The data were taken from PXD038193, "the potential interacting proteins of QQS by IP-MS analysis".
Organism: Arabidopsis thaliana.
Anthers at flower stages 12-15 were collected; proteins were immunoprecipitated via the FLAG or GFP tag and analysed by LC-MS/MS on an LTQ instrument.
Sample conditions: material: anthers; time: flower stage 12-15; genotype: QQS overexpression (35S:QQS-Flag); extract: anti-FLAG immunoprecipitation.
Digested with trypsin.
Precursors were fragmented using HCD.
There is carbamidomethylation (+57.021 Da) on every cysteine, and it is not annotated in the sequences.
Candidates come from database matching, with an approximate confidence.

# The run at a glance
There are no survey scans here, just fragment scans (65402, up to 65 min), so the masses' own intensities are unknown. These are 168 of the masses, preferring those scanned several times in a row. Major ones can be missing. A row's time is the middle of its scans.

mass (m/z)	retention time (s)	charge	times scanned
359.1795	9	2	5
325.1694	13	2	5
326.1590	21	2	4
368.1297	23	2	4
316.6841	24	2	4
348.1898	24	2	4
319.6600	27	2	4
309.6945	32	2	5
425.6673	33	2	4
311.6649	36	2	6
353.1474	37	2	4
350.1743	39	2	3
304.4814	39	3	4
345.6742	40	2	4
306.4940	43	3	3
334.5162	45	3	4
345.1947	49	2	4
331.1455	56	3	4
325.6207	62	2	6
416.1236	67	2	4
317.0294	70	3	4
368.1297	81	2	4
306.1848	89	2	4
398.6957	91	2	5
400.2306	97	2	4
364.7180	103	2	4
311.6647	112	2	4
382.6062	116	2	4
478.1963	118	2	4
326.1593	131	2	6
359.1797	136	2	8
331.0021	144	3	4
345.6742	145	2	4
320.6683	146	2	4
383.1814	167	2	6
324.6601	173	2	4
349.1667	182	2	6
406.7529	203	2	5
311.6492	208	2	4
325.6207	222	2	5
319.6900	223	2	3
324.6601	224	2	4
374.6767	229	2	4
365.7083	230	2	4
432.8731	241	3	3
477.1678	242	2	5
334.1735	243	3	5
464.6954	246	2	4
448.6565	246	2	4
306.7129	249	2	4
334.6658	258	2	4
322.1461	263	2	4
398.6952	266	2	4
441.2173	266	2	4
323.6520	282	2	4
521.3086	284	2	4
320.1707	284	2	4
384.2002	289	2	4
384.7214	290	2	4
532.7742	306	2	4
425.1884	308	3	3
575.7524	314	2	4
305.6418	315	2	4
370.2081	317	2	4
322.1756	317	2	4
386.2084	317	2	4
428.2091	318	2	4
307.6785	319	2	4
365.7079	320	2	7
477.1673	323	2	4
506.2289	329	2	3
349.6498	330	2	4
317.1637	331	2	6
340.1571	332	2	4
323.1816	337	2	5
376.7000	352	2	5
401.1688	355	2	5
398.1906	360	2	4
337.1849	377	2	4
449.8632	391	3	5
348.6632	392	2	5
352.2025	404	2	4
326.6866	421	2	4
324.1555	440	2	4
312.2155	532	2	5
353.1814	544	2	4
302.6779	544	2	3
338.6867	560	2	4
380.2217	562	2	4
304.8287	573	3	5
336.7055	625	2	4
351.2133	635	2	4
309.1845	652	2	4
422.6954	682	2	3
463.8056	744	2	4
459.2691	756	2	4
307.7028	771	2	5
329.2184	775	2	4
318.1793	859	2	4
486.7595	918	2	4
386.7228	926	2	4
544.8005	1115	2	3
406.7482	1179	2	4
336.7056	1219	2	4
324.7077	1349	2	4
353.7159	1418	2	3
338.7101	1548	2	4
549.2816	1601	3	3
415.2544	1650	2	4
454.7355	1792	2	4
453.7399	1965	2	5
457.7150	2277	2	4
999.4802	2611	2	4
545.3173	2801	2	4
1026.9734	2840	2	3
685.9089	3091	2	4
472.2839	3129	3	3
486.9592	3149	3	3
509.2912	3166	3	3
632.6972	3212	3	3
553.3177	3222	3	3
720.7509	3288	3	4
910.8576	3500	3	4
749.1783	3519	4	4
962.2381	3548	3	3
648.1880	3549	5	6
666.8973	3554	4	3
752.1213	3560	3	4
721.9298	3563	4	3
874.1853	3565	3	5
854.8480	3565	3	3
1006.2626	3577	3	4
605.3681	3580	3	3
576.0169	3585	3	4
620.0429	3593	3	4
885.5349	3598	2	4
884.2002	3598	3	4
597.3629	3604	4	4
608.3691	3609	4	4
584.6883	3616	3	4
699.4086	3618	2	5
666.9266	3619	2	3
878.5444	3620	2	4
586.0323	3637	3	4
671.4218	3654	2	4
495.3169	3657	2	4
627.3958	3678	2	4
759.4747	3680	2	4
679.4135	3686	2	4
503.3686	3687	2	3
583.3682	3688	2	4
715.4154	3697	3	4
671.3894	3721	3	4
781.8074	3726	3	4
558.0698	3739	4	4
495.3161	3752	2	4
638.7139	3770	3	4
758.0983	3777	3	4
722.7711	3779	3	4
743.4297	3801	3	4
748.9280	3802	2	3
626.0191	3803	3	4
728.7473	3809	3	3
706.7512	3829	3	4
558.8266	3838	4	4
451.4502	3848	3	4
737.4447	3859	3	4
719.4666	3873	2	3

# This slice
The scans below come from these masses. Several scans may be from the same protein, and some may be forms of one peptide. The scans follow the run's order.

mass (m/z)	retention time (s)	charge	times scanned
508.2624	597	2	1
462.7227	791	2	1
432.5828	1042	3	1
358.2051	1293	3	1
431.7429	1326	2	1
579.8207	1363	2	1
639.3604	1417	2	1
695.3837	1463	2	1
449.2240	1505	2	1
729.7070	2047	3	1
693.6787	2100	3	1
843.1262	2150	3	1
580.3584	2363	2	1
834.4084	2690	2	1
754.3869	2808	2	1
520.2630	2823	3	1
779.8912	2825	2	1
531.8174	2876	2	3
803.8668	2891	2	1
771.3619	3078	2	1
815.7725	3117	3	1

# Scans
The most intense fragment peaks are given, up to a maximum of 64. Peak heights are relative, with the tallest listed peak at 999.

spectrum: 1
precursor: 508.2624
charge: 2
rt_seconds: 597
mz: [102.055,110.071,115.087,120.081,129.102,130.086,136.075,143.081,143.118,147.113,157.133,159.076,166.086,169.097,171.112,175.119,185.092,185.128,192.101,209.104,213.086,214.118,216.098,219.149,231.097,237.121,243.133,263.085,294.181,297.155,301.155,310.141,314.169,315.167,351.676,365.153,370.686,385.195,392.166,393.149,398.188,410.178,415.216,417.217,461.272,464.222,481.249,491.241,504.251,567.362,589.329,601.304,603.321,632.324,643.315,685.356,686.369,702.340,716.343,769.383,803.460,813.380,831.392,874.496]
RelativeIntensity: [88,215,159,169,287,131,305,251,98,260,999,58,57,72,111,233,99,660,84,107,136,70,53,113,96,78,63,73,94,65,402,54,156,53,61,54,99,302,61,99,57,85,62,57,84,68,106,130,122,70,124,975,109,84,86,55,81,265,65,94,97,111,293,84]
Labelled peaks:
  102.055 E immonium
  157.133 a2
  159.076 int(SA)
  175.119 y1
  185.092 int(PS)
  185.128 b2
  213.086 int(ET-H2O)
  231.097 int(ET)
  243.133 int(LE)
  301.155 y6++
  314.169 b3
  351.676 y7++
  415.216 b4
  417.217 y4
  464.222 y9-NH3++
  504.251 y5
  601.304 y6
  702.340 y7
  813.380 y8-H2O
  831.392 y8
Assignment: ALETPSANGR - 99%
Source protein: NAD-dependent epimerase/dehydratase domain-containing protein (At1g09490, A0A178WBP0)

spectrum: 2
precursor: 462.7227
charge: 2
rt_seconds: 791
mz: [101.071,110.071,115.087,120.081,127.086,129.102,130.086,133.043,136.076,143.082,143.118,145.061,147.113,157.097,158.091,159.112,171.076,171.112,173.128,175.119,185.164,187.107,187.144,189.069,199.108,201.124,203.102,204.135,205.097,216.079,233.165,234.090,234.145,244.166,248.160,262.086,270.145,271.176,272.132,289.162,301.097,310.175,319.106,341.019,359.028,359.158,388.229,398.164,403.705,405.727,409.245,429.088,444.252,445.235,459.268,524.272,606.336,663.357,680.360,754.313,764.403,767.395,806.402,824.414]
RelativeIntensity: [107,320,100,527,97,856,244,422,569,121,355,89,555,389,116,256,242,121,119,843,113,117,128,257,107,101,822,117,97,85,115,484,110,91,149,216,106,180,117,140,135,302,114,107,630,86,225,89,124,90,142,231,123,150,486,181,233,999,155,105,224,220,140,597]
Labelled peaks:
  120.081 F immonium
  133.043 a1
  158.091 y1-NH3
  175.119 y1
  234.090 a2
  262.086 b2
  272.132 y2-NH3
  289.162 y2
  301.097 b3-H2O
  319.106 b3
  388.229 y3
  459.268 y4
  606.336 y5
  663.357 y6
  764.403 y7
Assignment: CTGFAVNR - 99%
Source protein: Peroxisomal fatty acid beta-oxidation multifunctional protein MFP2 (MFP2, Q9ZPI5)

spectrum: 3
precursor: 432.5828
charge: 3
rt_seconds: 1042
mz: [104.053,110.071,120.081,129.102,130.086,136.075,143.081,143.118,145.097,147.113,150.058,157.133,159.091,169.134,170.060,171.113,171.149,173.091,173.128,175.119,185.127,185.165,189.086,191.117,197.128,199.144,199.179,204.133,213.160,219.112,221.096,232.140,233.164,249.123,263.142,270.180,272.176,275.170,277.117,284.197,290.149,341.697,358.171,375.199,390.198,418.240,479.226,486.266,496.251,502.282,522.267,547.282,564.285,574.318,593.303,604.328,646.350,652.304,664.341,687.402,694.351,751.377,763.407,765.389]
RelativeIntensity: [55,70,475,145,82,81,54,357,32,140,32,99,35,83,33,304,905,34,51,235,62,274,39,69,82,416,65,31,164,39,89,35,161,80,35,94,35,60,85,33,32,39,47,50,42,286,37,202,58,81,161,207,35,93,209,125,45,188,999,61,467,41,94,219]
Labelled peaks:
  110.071 H immonium
  129.102 y1-H2O
  130.086 y1-NH3
  147.113 y1
  275.170 y3
  390.198 y4
  479.226 b4-NH3
  496.251 b4
  502.282 b9-H2O++
  574.318 y6
  687.402 y7
Assignment: KTEHLLALDGAK - 90%
Source protein: NAD-dependent epimerase/dehydratase domain-containing protein (At1g09490, A0A178WBP0)
Likely interfering peptide: VVAAFAER (2+), giving y1 175.119, b2 199.144, b3 270.180, y3 375.199, y4 522.267, y5 593.303, y6 664.341, y7 763.407

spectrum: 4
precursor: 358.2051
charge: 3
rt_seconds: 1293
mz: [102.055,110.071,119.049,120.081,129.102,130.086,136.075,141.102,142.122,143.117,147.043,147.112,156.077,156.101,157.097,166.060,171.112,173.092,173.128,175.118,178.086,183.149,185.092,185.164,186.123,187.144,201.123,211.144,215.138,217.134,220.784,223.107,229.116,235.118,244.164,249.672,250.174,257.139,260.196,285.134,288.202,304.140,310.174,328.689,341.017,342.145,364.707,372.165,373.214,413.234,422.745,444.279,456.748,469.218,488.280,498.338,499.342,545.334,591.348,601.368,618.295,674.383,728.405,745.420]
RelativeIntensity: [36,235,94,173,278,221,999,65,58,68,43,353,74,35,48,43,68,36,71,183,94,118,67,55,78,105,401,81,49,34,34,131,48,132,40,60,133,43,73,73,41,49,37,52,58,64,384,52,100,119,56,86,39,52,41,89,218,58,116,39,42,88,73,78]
Labelled peaks:
  102.055 E immonium
  175.118 y1
  201.123 a2
  229.116 b2
  310.174 b3-H2O
  328.689 y5-H2O++
  364.707 y6-NH3++
  373.214 y6++
  422.745 y7++
  545.334 y4
  674.383 y5
  728.405 y6-NH3
  745.420 y6
Assignment: DIVAEELKR - 98%
Source protein: Mitochondrial Rho GTPase 1 (MIRO1, Q8RXF8)

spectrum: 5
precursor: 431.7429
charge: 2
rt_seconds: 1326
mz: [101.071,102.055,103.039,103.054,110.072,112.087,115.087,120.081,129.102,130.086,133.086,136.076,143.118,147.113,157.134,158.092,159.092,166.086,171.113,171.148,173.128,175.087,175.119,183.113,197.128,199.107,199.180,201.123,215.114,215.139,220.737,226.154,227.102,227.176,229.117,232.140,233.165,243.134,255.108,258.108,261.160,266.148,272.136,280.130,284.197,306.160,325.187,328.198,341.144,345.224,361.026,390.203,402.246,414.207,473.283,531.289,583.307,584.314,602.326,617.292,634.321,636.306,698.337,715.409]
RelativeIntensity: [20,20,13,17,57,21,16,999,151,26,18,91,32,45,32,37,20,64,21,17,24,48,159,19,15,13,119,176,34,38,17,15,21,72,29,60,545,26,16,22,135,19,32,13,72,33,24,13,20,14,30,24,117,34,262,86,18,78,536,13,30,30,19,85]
Labelled peaks:
  102.055 E immonium
  112.087 R-NH3 immonium
  120.081 F immonium
  143.118 int(GI-CO)
  158.092 y1-NH3
  171.113 int(GI)
  175.119 y1
  215.114 y2-NH3
  215.139 int(LE-CO)
  232.140 y2
  233.165 a2
  243.134 int(LE)
  258.108 int(EAG)
  261.160 b2
  328.198 y3-NH3
  345.224 y3
  390.203 b3
  402.246 y4
  473.283 y5
  584.314 y6-H2O
  602.326 y6
  715.409 y7
Assignment: FLEAGIGR - 99%
Source protein: Peroxisomal fatty acid beta-oxidation multifunctional protein MFP2 (MFP2, Q9ZPI5)

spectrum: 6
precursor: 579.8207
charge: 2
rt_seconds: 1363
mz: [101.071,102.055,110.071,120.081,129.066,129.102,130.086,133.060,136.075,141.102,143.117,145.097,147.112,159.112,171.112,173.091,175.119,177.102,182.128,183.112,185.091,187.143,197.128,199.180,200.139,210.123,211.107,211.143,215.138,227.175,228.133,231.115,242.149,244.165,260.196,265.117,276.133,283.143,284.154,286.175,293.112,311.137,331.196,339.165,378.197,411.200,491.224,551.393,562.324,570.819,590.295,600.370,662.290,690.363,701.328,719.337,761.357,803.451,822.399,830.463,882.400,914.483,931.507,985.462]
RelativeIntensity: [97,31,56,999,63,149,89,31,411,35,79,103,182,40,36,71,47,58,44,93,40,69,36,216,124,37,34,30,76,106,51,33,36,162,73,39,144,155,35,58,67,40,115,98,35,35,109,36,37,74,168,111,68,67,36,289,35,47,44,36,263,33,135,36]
Labelled peaks:
  101.071 a1
  102.055 E immonium
  129.102 y1-H2O
  130.086 y1-NH3
  147.112 y1
  200.139 a2
  210.123 b2-H2O
  211.107 b2-NH3
  228.133 b2
  260.196 y2
  339.165 b3-NH3
  570.819 p-H2O++
  690.363 y6
  803.451 y7
  914.483 y8-NH3
  931.507 y8
Assignment: QVQLTEAEIK - 99%
Source protein: Serine/threonine-protein phosphatase PP1 isozyme 3 (TOPP3, P48483)

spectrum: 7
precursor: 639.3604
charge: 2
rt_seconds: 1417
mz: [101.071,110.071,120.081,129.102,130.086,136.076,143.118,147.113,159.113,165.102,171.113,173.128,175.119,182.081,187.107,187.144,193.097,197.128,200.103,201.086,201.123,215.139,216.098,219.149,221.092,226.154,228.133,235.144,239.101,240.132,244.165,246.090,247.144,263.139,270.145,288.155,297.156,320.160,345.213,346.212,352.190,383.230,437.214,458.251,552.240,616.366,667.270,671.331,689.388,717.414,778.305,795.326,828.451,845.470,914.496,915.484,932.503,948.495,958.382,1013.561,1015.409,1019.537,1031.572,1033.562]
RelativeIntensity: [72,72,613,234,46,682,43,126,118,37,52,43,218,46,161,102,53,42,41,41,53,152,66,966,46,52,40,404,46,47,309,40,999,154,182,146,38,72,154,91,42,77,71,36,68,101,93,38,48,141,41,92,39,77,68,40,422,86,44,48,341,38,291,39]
Labelled peaks:
  101.071 Q immonium
  120.081 F immonium
  129.102 y1-H2O
  130.086 y1-NH3
  147.113 y1
  159.113 int(VS-CO)
  187.107 int(VS)
  187.144 int(TL-CO)
  197.128 int(TL-H2O)
  215.139 int(TL)
  216.098 int(SQ)
  219.149 a2
  226.154 y2-H2O
  244.165 y2
  247.144 b2
  345.213 y3
  346.212 b3
  616.366 y6
  717.414 y7
  828.451 y8-NH3
  845.470 y8
  914.496 y9-H2O
  932.503 y9
  1013.561 y10-H2O
  1031.572 y10
Assignment: VFVSQTGTLTPK - 99%
Source protein: Inosine-5'-monophosphate dehydrogenase 2 (At1g16350, Q9SA34)

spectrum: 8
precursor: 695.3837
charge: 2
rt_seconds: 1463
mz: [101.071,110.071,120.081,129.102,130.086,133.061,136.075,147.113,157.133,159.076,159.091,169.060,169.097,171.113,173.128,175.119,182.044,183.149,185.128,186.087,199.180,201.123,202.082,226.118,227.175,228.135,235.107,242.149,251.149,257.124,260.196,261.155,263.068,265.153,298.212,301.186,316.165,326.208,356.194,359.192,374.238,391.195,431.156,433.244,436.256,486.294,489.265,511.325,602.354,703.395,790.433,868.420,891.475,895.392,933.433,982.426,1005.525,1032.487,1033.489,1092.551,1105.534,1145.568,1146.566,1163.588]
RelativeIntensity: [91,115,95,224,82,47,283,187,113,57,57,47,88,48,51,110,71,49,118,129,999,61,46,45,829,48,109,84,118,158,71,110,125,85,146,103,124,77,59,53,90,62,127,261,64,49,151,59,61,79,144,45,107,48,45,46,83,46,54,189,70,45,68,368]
Labelled peaks:
  129.102 y1-H2O
  130.086 y1-NH3
  147.113 y1
  157.133 int(LA-CO)
  159.076 int(AS)
  185.128 int(LA)
  199.180 a2
  202.082 int(SN)
  227.175 b2
  228.135 int(LN)
  261.155 y2
  298.212 b3
  374.238 y3
  489.265 y4
  602.354 y5
  703.395 y6
  790.433 y7
  891.475 y8
  1005.525 y9
  1092.551 y10
  1145.568 y11-H2O
  1146.566 y11-NH3
  1163.588 y11
Assignment: ILASNTSTIDLNK - 99%
Source protein: Peroxisomal fatty acid beta-oxidation multifunctional protein MFP2 (MFP2, Q9ZPI5)

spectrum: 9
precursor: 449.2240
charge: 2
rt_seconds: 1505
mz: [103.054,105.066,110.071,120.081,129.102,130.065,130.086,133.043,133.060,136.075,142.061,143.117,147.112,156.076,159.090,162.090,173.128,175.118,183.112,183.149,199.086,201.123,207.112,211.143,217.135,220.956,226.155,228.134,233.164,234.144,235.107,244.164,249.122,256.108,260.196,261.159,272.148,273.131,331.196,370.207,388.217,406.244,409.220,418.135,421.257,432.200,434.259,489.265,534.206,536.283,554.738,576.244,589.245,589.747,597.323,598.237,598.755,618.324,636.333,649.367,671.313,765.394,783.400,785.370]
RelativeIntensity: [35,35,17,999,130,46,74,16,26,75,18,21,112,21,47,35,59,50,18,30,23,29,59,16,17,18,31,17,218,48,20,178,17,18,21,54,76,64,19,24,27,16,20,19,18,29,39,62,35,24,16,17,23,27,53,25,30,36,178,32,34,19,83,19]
Labelled peaks:
  129.102 y1-H2O
  130.086 y1-NH3
  136.075 Y immonium
  147.112 y1
  159.090 W immonium
  234.144 y2
  273.131 a2
  434.259 y4
  597.323 y5
  765.394 y6-H2O
  783.400 y6
Assignment: NWYSLSK - 90%
Source protein: NAD-dependent epimerase/dehydratase domain-containing protein (At1g09490, A0A178WBP0)

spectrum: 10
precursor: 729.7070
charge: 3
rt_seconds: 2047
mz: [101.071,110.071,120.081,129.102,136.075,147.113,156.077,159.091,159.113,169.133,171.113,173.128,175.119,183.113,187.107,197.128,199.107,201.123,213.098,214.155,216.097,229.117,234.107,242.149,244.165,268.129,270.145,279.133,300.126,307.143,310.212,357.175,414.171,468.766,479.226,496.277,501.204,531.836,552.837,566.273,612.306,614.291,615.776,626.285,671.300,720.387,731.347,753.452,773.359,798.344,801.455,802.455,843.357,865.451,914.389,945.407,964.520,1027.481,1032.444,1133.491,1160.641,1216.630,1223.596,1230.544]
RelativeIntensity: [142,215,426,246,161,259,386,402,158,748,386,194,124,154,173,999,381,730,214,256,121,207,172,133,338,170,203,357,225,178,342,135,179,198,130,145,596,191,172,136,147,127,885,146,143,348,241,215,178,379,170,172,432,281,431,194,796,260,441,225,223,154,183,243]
Labelled peaks:
  101.071 Q immonium
  110.071 H immonium
  156.077 y1
  159.113 a2
  187.107 b2
  213.098 y2
  270.145 b3-H2O
  300.126 y3
  310.212 int(PVI)
  357.175 int(IADG)
  414.171 y4
  496.277 int(PVIAD)
  501.204 y5
  612.306 y13++
  614.291 y6
  671.300 y7
  843.357 y9
  865.451 b9
  914.389 y10
  964.520 b10
  1027.481 y11
  1160.641 b12
  1223.596 y13
Assignment: VSTLAAQHGVPVIADGGISNSGH - 99%
Source protein: Inosine-5'-monophosphate dehydrogenase 2 (At1g16350, Q9SA34)

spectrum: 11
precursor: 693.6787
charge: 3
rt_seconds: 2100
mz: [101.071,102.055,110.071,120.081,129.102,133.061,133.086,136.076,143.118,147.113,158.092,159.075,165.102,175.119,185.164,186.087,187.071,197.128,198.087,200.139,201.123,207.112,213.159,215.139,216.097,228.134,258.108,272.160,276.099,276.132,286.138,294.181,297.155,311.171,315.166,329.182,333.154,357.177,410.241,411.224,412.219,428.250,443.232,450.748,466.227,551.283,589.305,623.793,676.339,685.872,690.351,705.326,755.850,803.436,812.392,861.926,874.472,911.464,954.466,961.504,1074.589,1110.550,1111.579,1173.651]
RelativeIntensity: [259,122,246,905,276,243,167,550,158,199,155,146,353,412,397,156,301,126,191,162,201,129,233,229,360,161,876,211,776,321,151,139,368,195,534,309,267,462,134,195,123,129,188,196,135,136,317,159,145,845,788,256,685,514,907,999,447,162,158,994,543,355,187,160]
Labelled peaks:
  102.055 E immonium
  136.076 Y immonium
  158.092 y1-NH3
  159.075 a2
  175.119 y1
  187.071 b2
  258.108 b3
  286.138 int(DAV)
  315.166 y5-H2O++
  329.182 a4
  357.177 b4
  450.748 y7++
  623.793 y10++
  705.326 y11++
  755.850 y12++
  812.392 y13++
  861.926 y14++
  911.464 y15++
Assignment: ADAVVLTYACDRPETLER - 99%
Source protein: Mitochondrial Rho GTPase 1 (MIRO1, Q8RXF8)

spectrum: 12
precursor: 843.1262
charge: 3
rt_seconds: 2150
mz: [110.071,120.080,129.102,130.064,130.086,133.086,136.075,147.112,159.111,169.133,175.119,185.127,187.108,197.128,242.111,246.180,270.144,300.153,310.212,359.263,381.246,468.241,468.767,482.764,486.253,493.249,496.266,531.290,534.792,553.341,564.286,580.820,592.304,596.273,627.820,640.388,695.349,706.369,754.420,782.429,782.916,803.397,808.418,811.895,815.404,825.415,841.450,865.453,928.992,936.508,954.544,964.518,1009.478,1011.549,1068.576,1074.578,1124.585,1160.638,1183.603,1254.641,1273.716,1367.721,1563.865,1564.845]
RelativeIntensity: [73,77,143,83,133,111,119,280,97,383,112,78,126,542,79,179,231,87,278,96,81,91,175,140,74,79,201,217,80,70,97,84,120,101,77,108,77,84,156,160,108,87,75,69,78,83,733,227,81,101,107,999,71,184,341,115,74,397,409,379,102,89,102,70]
Against scan 10, this peptide measures about 340.26 Da heavier. Shared peaks include that scan's b2, b9, b10 and b12. Moved by the same mass: scan 10's y3 to 640.388 (y6 here), y4 to 754.420 (y7 here), y5 to 841.450 (y8 here), y6 to 954.544 (y9 here), y7 to 1011.549 (y10 here).
Labelled peaks:
  110.071 H immonium
  129.102 y1-H2O
  130.086 y1-NH3
  147.112 y1
  159.111 a2
  169.133 int(VP-CO)
  185.127 int(LA)
  187.108 b2
  197.128 int(VP)
  246.180 y2
  270.144 b3-H2O
  300.153 int(IAD)
  310.212 int(PVI)
  359.263 y3
  381.246 int(PVIA)
  468.767 y9-H2O++
  482.764 b10++
  531.290 b11++
  534.792 y11++
  553.341 y5
  580.820 b12++
  592.304 y12++
  627.820 y13++
  640.388 y6
  754.420 y7
  782.429 y16++
  808.418 b8
  841.450 y8
  865.453 b9
  928.992 y19++
  936.508 y9-H2O
  954.544 y9
  964.518 b10
  1011.549 y10
  1068.576 y11
  1160.638 b12
  1183.603 y12
  1254.641 y13
  1273.716 b13
  1367.721 y14
  1563.865 y16
Assignment: VSTLAAQHGVPVIADGGISNSGHIVK - 99%
Source protein: Inosine-5'-monophosphate dehydrogenase 2 (At1g16350, Q9SA34)

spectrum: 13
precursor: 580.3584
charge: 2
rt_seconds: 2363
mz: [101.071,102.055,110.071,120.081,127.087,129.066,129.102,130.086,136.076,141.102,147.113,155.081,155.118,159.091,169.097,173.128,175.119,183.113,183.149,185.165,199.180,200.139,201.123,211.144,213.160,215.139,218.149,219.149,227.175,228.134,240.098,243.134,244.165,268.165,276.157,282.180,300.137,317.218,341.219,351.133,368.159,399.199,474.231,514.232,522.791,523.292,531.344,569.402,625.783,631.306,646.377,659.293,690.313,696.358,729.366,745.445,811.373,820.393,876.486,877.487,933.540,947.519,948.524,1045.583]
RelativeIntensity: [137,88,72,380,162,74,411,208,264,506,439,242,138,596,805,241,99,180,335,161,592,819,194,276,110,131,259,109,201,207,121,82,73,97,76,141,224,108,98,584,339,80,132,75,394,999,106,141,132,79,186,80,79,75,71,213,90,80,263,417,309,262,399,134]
Labelled peaks:
  129.102 y1-H2O
  130.086 y1-NH3
  136.076 Y immonium
  147.113 y1
  199.180 a2
  227.175 b2
  569.402 y5
  933.540 y8
Assignment: ILSNYPVILK - 45%
Source protein: Peroxisomal fatty acid beta-oxidation multifunctional protein MFP2 (MFP2, Q9ZPI5), if the peptide is right

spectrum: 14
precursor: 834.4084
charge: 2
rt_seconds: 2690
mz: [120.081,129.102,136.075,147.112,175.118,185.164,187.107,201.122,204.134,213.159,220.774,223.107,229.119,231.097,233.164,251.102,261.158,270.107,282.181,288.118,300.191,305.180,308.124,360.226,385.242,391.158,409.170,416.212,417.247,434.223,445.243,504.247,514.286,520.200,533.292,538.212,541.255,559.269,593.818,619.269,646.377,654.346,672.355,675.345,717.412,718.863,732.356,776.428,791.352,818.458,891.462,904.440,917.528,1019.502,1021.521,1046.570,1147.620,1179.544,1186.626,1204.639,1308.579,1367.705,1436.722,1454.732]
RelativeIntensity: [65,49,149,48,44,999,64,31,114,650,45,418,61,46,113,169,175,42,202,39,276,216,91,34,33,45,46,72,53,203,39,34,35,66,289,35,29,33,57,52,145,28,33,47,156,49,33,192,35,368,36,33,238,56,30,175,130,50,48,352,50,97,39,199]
Labelled peaks:
  120.081 F immonium
  136.075 Y immonium
  175.118 y1
  233.164 a2
  261.158 b2
  360.226 b3
  776.428 y6
  891.462 y7
  1019.502 y9
  1179.544 y10
  1308.579 y11
Assignment: FLVECGADPYLIDR - 85%
Source protein: Peroxisomal fatty acid beta-oxidation multifunctional protein MFP2 (MFP2, Q9ZPI5)

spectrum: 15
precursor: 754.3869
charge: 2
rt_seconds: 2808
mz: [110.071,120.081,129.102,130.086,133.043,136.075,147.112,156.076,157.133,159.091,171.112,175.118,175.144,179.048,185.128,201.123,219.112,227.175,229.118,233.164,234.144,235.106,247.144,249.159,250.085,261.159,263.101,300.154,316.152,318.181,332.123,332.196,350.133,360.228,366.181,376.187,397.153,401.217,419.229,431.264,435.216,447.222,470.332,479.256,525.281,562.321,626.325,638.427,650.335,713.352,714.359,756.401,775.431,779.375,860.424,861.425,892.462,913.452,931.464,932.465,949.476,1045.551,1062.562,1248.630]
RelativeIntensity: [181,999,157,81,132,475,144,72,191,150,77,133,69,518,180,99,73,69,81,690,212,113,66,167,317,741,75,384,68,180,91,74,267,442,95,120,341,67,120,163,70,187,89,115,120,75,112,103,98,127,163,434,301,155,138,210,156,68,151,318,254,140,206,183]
Labelled peaks: no ion series assigned
Assignment: no peptide assigned

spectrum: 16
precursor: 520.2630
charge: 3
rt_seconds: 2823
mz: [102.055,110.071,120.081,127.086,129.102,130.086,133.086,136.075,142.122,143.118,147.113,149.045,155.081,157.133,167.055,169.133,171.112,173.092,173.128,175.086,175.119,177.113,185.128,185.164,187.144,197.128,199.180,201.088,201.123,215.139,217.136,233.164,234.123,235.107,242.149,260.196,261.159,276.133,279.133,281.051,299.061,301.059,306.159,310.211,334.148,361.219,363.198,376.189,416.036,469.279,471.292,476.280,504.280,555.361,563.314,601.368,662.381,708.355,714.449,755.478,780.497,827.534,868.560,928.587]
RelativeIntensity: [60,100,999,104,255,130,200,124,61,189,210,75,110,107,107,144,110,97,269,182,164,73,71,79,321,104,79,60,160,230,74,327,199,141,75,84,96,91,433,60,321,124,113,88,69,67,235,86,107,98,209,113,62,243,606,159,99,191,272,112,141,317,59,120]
Labelled peaks:
  120.081 F immonium
  175.119 y1
  233.164 a2
  261.159 b2
  363.198 y3
  376.189 b3
  476.280 y4
  563.314 y5
  662.381 y6
Assignment: FIDFSTDAVSLSTR - 99%
Source protein: Inosine-5'-monophosphate dehydrogenase 2 (At1g16350, Q9SA34) (or a close relative)

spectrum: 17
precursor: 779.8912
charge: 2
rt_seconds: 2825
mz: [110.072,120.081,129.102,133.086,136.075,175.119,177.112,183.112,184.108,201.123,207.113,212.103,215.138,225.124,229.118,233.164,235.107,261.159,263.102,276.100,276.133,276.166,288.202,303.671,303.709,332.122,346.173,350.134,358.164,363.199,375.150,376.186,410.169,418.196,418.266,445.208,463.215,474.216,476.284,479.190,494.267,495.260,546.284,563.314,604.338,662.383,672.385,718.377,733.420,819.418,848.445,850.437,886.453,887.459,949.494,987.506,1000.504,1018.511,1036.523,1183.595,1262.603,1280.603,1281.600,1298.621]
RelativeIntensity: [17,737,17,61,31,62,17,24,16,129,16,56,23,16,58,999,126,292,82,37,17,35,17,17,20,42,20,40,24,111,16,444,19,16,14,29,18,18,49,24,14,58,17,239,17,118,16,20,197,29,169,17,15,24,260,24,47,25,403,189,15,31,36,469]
Same neutral mass as scan 16, in a different charge state and at about the same time. Shared peaks include scan 16's b2, b3, y1, y3, y4, y5 and y6.
Labelled peaks:
  120.081 F immonium
  175.119 y1
  183.112 int(SL-H2O)
  201.123 int(SL)
  207.113 int(FS-CO)
  229.118 int(ID)
  233.164 a2
  235.107 int(FS)
  261.159 b2
  263.102 int(DF)
  276.166 y2
  332.122 int(DFS-H2O)
  346.173 y3-NH3
  350.134 int(DFS)
  363.199 y3
  375.150 int(STDA)
  376.186 b3
  463.215 int(IDFS)
  476.284 y4
  546.284 y5-NH3
  563.314 y5
  662.383 y6
  733.420 y7
  848.445 y8
  949.494 y9
  1018.511 y10-H2O
  1036.523 y10
  1183.595 y11
  1280.603 y12-H2O
  1281.600 y12-NH3
  1298.621 y12
Assignment: FIDFSTDAVSLSTR - 99%
Source protein: Inosine-5'-monophosphate dehydrogenase 2 (At1g16350, Q9SA34) (or a close relative)

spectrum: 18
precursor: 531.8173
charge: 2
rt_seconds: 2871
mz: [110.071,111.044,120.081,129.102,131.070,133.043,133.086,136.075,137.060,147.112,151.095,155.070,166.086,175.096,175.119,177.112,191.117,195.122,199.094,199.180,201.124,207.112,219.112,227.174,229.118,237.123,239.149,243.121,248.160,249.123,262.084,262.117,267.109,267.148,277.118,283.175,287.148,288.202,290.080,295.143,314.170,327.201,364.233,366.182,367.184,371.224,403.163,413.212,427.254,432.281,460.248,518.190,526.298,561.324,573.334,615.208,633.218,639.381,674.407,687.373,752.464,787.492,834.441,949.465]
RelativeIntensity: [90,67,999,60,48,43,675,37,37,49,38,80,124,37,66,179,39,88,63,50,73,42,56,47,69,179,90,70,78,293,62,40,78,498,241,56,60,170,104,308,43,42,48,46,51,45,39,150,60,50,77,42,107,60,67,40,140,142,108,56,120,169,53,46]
Labelled peaks:
  120.081 F immonium
  147.112 y1
  249.123 a2
  277.118 b2
  371.224 y3-H2O
  561.324 b4
  674.407 b5
  787.492 b6
Assignment: FEKRIIEK - 25%; alternatively FEKRILEK - 25%
Source protein: NPH3 domain-containing protein (C24_LOCUS7718, A0A5S9WYF7), if the peptide is right

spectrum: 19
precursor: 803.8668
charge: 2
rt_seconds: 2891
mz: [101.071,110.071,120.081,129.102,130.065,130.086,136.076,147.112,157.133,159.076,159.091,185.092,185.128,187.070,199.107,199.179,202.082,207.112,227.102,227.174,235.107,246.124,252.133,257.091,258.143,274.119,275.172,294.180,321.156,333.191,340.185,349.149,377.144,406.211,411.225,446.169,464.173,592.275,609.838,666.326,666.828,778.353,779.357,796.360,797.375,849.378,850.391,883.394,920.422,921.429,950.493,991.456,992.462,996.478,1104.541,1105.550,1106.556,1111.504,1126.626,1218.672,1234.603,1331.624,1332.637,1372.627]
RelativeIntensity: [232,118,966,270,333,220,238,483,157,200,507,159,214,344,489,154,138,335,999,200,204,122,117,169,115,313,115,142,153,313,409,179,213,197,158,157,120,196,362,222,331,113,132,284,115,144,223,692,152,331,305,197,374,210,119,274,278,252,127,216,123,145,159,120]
Labelled peaks:
  101.071 Q immonium
  120.081 F immonium
  129.102 y1-H2O
  130.086 y1-NH3
  147.112 y1
  202.082 int(SGG)
  207.112 a2
  235.107 b2
  258.143 y2-NH3
  274.119 b3-H2O
  275.172 y2
  321.156 a4
  349.149 b4
  377.144 int(GGFD)
  406.211 y3
  446.169 int(GEMQ)
  592.275 y5
  778.353 y7-H2O
  796.360 y7
  883.394 y8
  996.478 y9
  1111.504 y10
  1372.627 y13
Assignment: FSGGFDISGFGEMQK - 99%
Source protein: Peroxisomal fatty acid beta-oxidation multifunctional protein MFP2 (MFP2, Q9ZPI5)

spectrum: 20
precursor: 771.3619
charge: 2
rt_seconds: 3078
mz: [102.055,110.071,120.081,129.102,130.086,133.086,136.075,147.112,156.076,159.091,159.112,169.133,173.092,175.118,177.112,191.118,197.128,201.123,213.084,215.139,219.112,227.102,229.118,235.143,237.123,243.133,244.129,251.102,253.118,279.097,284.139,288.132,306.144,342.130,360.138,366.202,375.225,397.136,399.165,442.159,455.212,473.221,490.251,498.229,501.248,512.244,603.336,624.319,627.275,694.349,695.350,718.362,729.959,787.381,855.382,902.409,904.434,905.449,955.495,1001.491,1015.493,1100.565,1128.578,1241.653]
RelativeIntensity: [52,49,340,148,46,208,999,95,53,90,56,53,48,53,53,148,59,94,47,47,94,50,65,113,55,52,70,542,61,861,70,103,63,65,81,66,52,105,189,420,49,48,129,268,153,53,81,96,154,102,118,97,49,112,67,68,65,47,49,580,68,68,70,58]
Labelled peaks:
  129.102 y1-H2O
  130.086 y1-NH3
  136.075 Y immonium
  147.112 y1
  159.091 W immonium
  169.133 int(VP-CO)
  197.128 int(VP)
  201.123 int(DI-CO)
  229.118 int(DI)
  244.129 y2-H2O
  251.102 a2
  279.097 b2
  284.139 int(PW)
  375.225 y3
  399.165 int(PWD)
  442.159 b3
  473.221 y4-NH3
  490.251 y4
  501.248 y8++
  603.336 y5
  627.275 int(PWDID)
  718.362 y6
  904.434 y7
  1001.491 y8
  1100.565 y9
Assignment: DYYVPWDIDLDK - 99%
Source protein: Inosine-5'-monophosphate dehydrogenase 2 (At1g16350, Q9SA34)

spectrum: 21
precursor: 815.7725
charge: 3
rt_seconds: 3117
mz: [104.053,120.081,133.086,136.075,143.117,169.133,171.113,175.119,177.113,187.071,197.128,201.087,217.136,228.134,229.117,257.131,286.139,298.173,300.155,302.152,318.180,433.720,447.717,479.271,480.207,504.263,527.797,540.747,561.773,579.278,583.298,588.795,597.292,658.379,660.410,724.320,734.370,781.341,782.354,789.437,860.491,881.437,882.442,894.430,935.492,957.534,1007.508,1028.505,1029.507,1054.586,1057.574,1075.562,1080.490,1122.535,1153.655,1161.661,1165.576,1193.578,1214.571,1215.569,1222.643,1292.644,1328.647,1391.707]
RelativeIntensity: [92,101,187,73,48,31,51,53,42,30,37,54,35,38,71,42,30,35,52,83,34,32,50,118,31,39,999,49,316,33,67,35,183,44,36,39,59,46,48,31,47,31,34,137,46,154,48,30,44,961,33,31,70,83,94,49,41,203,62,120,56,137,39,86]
Labelled peaks:
  143.117 int(LG-CO)
  169.133 int(VP-CO)
  171.113 int(LG)
  175.119 y1
  187.071 int(EG)
  197.128 int(VP)
  201.087 b2
  229.117 int(ID)
  286.139 int(DAV)
  300.155 int(IDA)
  447.717 b9++
  479.271 y9++
  504.263 b10++
  527.797 y10++
  561.773 b11++
  597.292 b12++
  724.320 b7
  781.341 b8
  789.437 y7
  860.491 y8
  894.430 b9
  957.534 y9
  1007.508 b10
  1054.586 y10
  1122.535 b11
  1153.655 y11
  1165.576 a12
  1193.578 b12
  1292.644 b13
  1391.707 b14
Assignment: AEEGHSLGLIDAVVPPAELVTTAR - 99%
Source protein: Peroxisomal fatty acid beta-oxidation multifunctional protein MFP2 (MFP2, Q9ZPI5)

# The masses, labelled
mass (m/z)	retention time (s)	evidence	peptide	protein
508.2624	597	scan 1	ALETPSANGR	NAD-dependent epimerase/dehydratase domain-containing protein (A0A178WBP0)
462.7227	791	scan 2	CTGFAVNR	MFP2
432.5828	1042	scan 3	KTEHLLALDGAK	NAD-dependent epimerase/dehydratase domain-containing protein (A0A178WBP0)
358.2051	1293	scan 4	DIVAEELKR	MIRO1
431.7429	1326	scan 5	FLEAGIGR	MFP2
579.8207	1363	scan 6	QVQLTEAEIK	TOPP3
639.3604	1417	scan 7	VFVSQTGTLTPK	At1g16350
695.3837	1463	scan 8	ILASNTSTIDLNK	MFP2
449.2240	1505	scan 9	NWYSLSK	NAD-dependent epimerase/dehydratase domain-containing protein (A0A178WBP0)
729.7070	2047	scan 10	VSTLAAQHGVPVIADGGISNSGH	At1g16350
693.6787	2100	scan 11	ADAVVLTYACDRPETLER	MIRO1
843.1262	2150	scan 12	VSTLAAQHGVPVIADGGISNSGHIVK	At1g16350
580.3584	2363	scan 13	ILSNYPVILK (only a guess)	MFP2, if the peptide is right
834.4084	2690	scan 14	FLVECGADPYLIDR	MFP2
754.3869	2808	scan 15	not assigned	-
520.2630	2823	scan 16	FIDFSTDAVSLSTR	At1g16350 (or a close relative)
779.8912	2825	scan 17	FIDFSTDAVSLSTR	At1g16350 (or a close relative)
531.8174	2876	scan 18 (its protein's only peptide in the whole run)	FEKRIIEK (only a guess)	NPH3 domain-containing protein (A0A5S9WYF7), if the peptide is right (rests on one peptide)
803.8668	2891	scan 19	FSGGFDISGFGEMQK	MFP2
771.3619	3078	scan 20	DYYVPWDIDLDK	At1g16350
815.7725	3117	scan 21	AEEGHSLGLIDAVVPPAELVTTAR	MFP2

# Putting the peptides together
- Scans 1, 3 and 9: 3 peptides of NAD-dependent epimerase/dehydratase domain-containing protein (At1g09490, A0A178WBP0). These scans cover residues 44-55, 161-167 and 239-248 of its 322 residues.
- Scans 2, 5, 8, 14, 19 and 21: 6 peptides of Peroxisomal fatty acid beta-oxidation multifunctional protein MFP2 (MFP2, Q9ZPI5). These scans cover residues 64-78, 175-198, 347-354, 422-434, 493-500 and 511-524 of its 725 residues. Scan 13 may belong here too.
- Scans 4 and 11: 2 peptides of Mitochondrial Rho GTPase 1 (MIRO1, Q8RXF8). These scans cover residues 79-105 of its 648 residues.
- Scans 7, 10, 12, 16, 17 and 20: 5 peptides of Inosine-5'-monophosphate dehydrogenase 2 (At1g16350, Q9SA34). These scans cover residues 31-44, 129-140, 173-184 and 340-365 of its 502 residues. 1 of the peptides could also come from a close relative.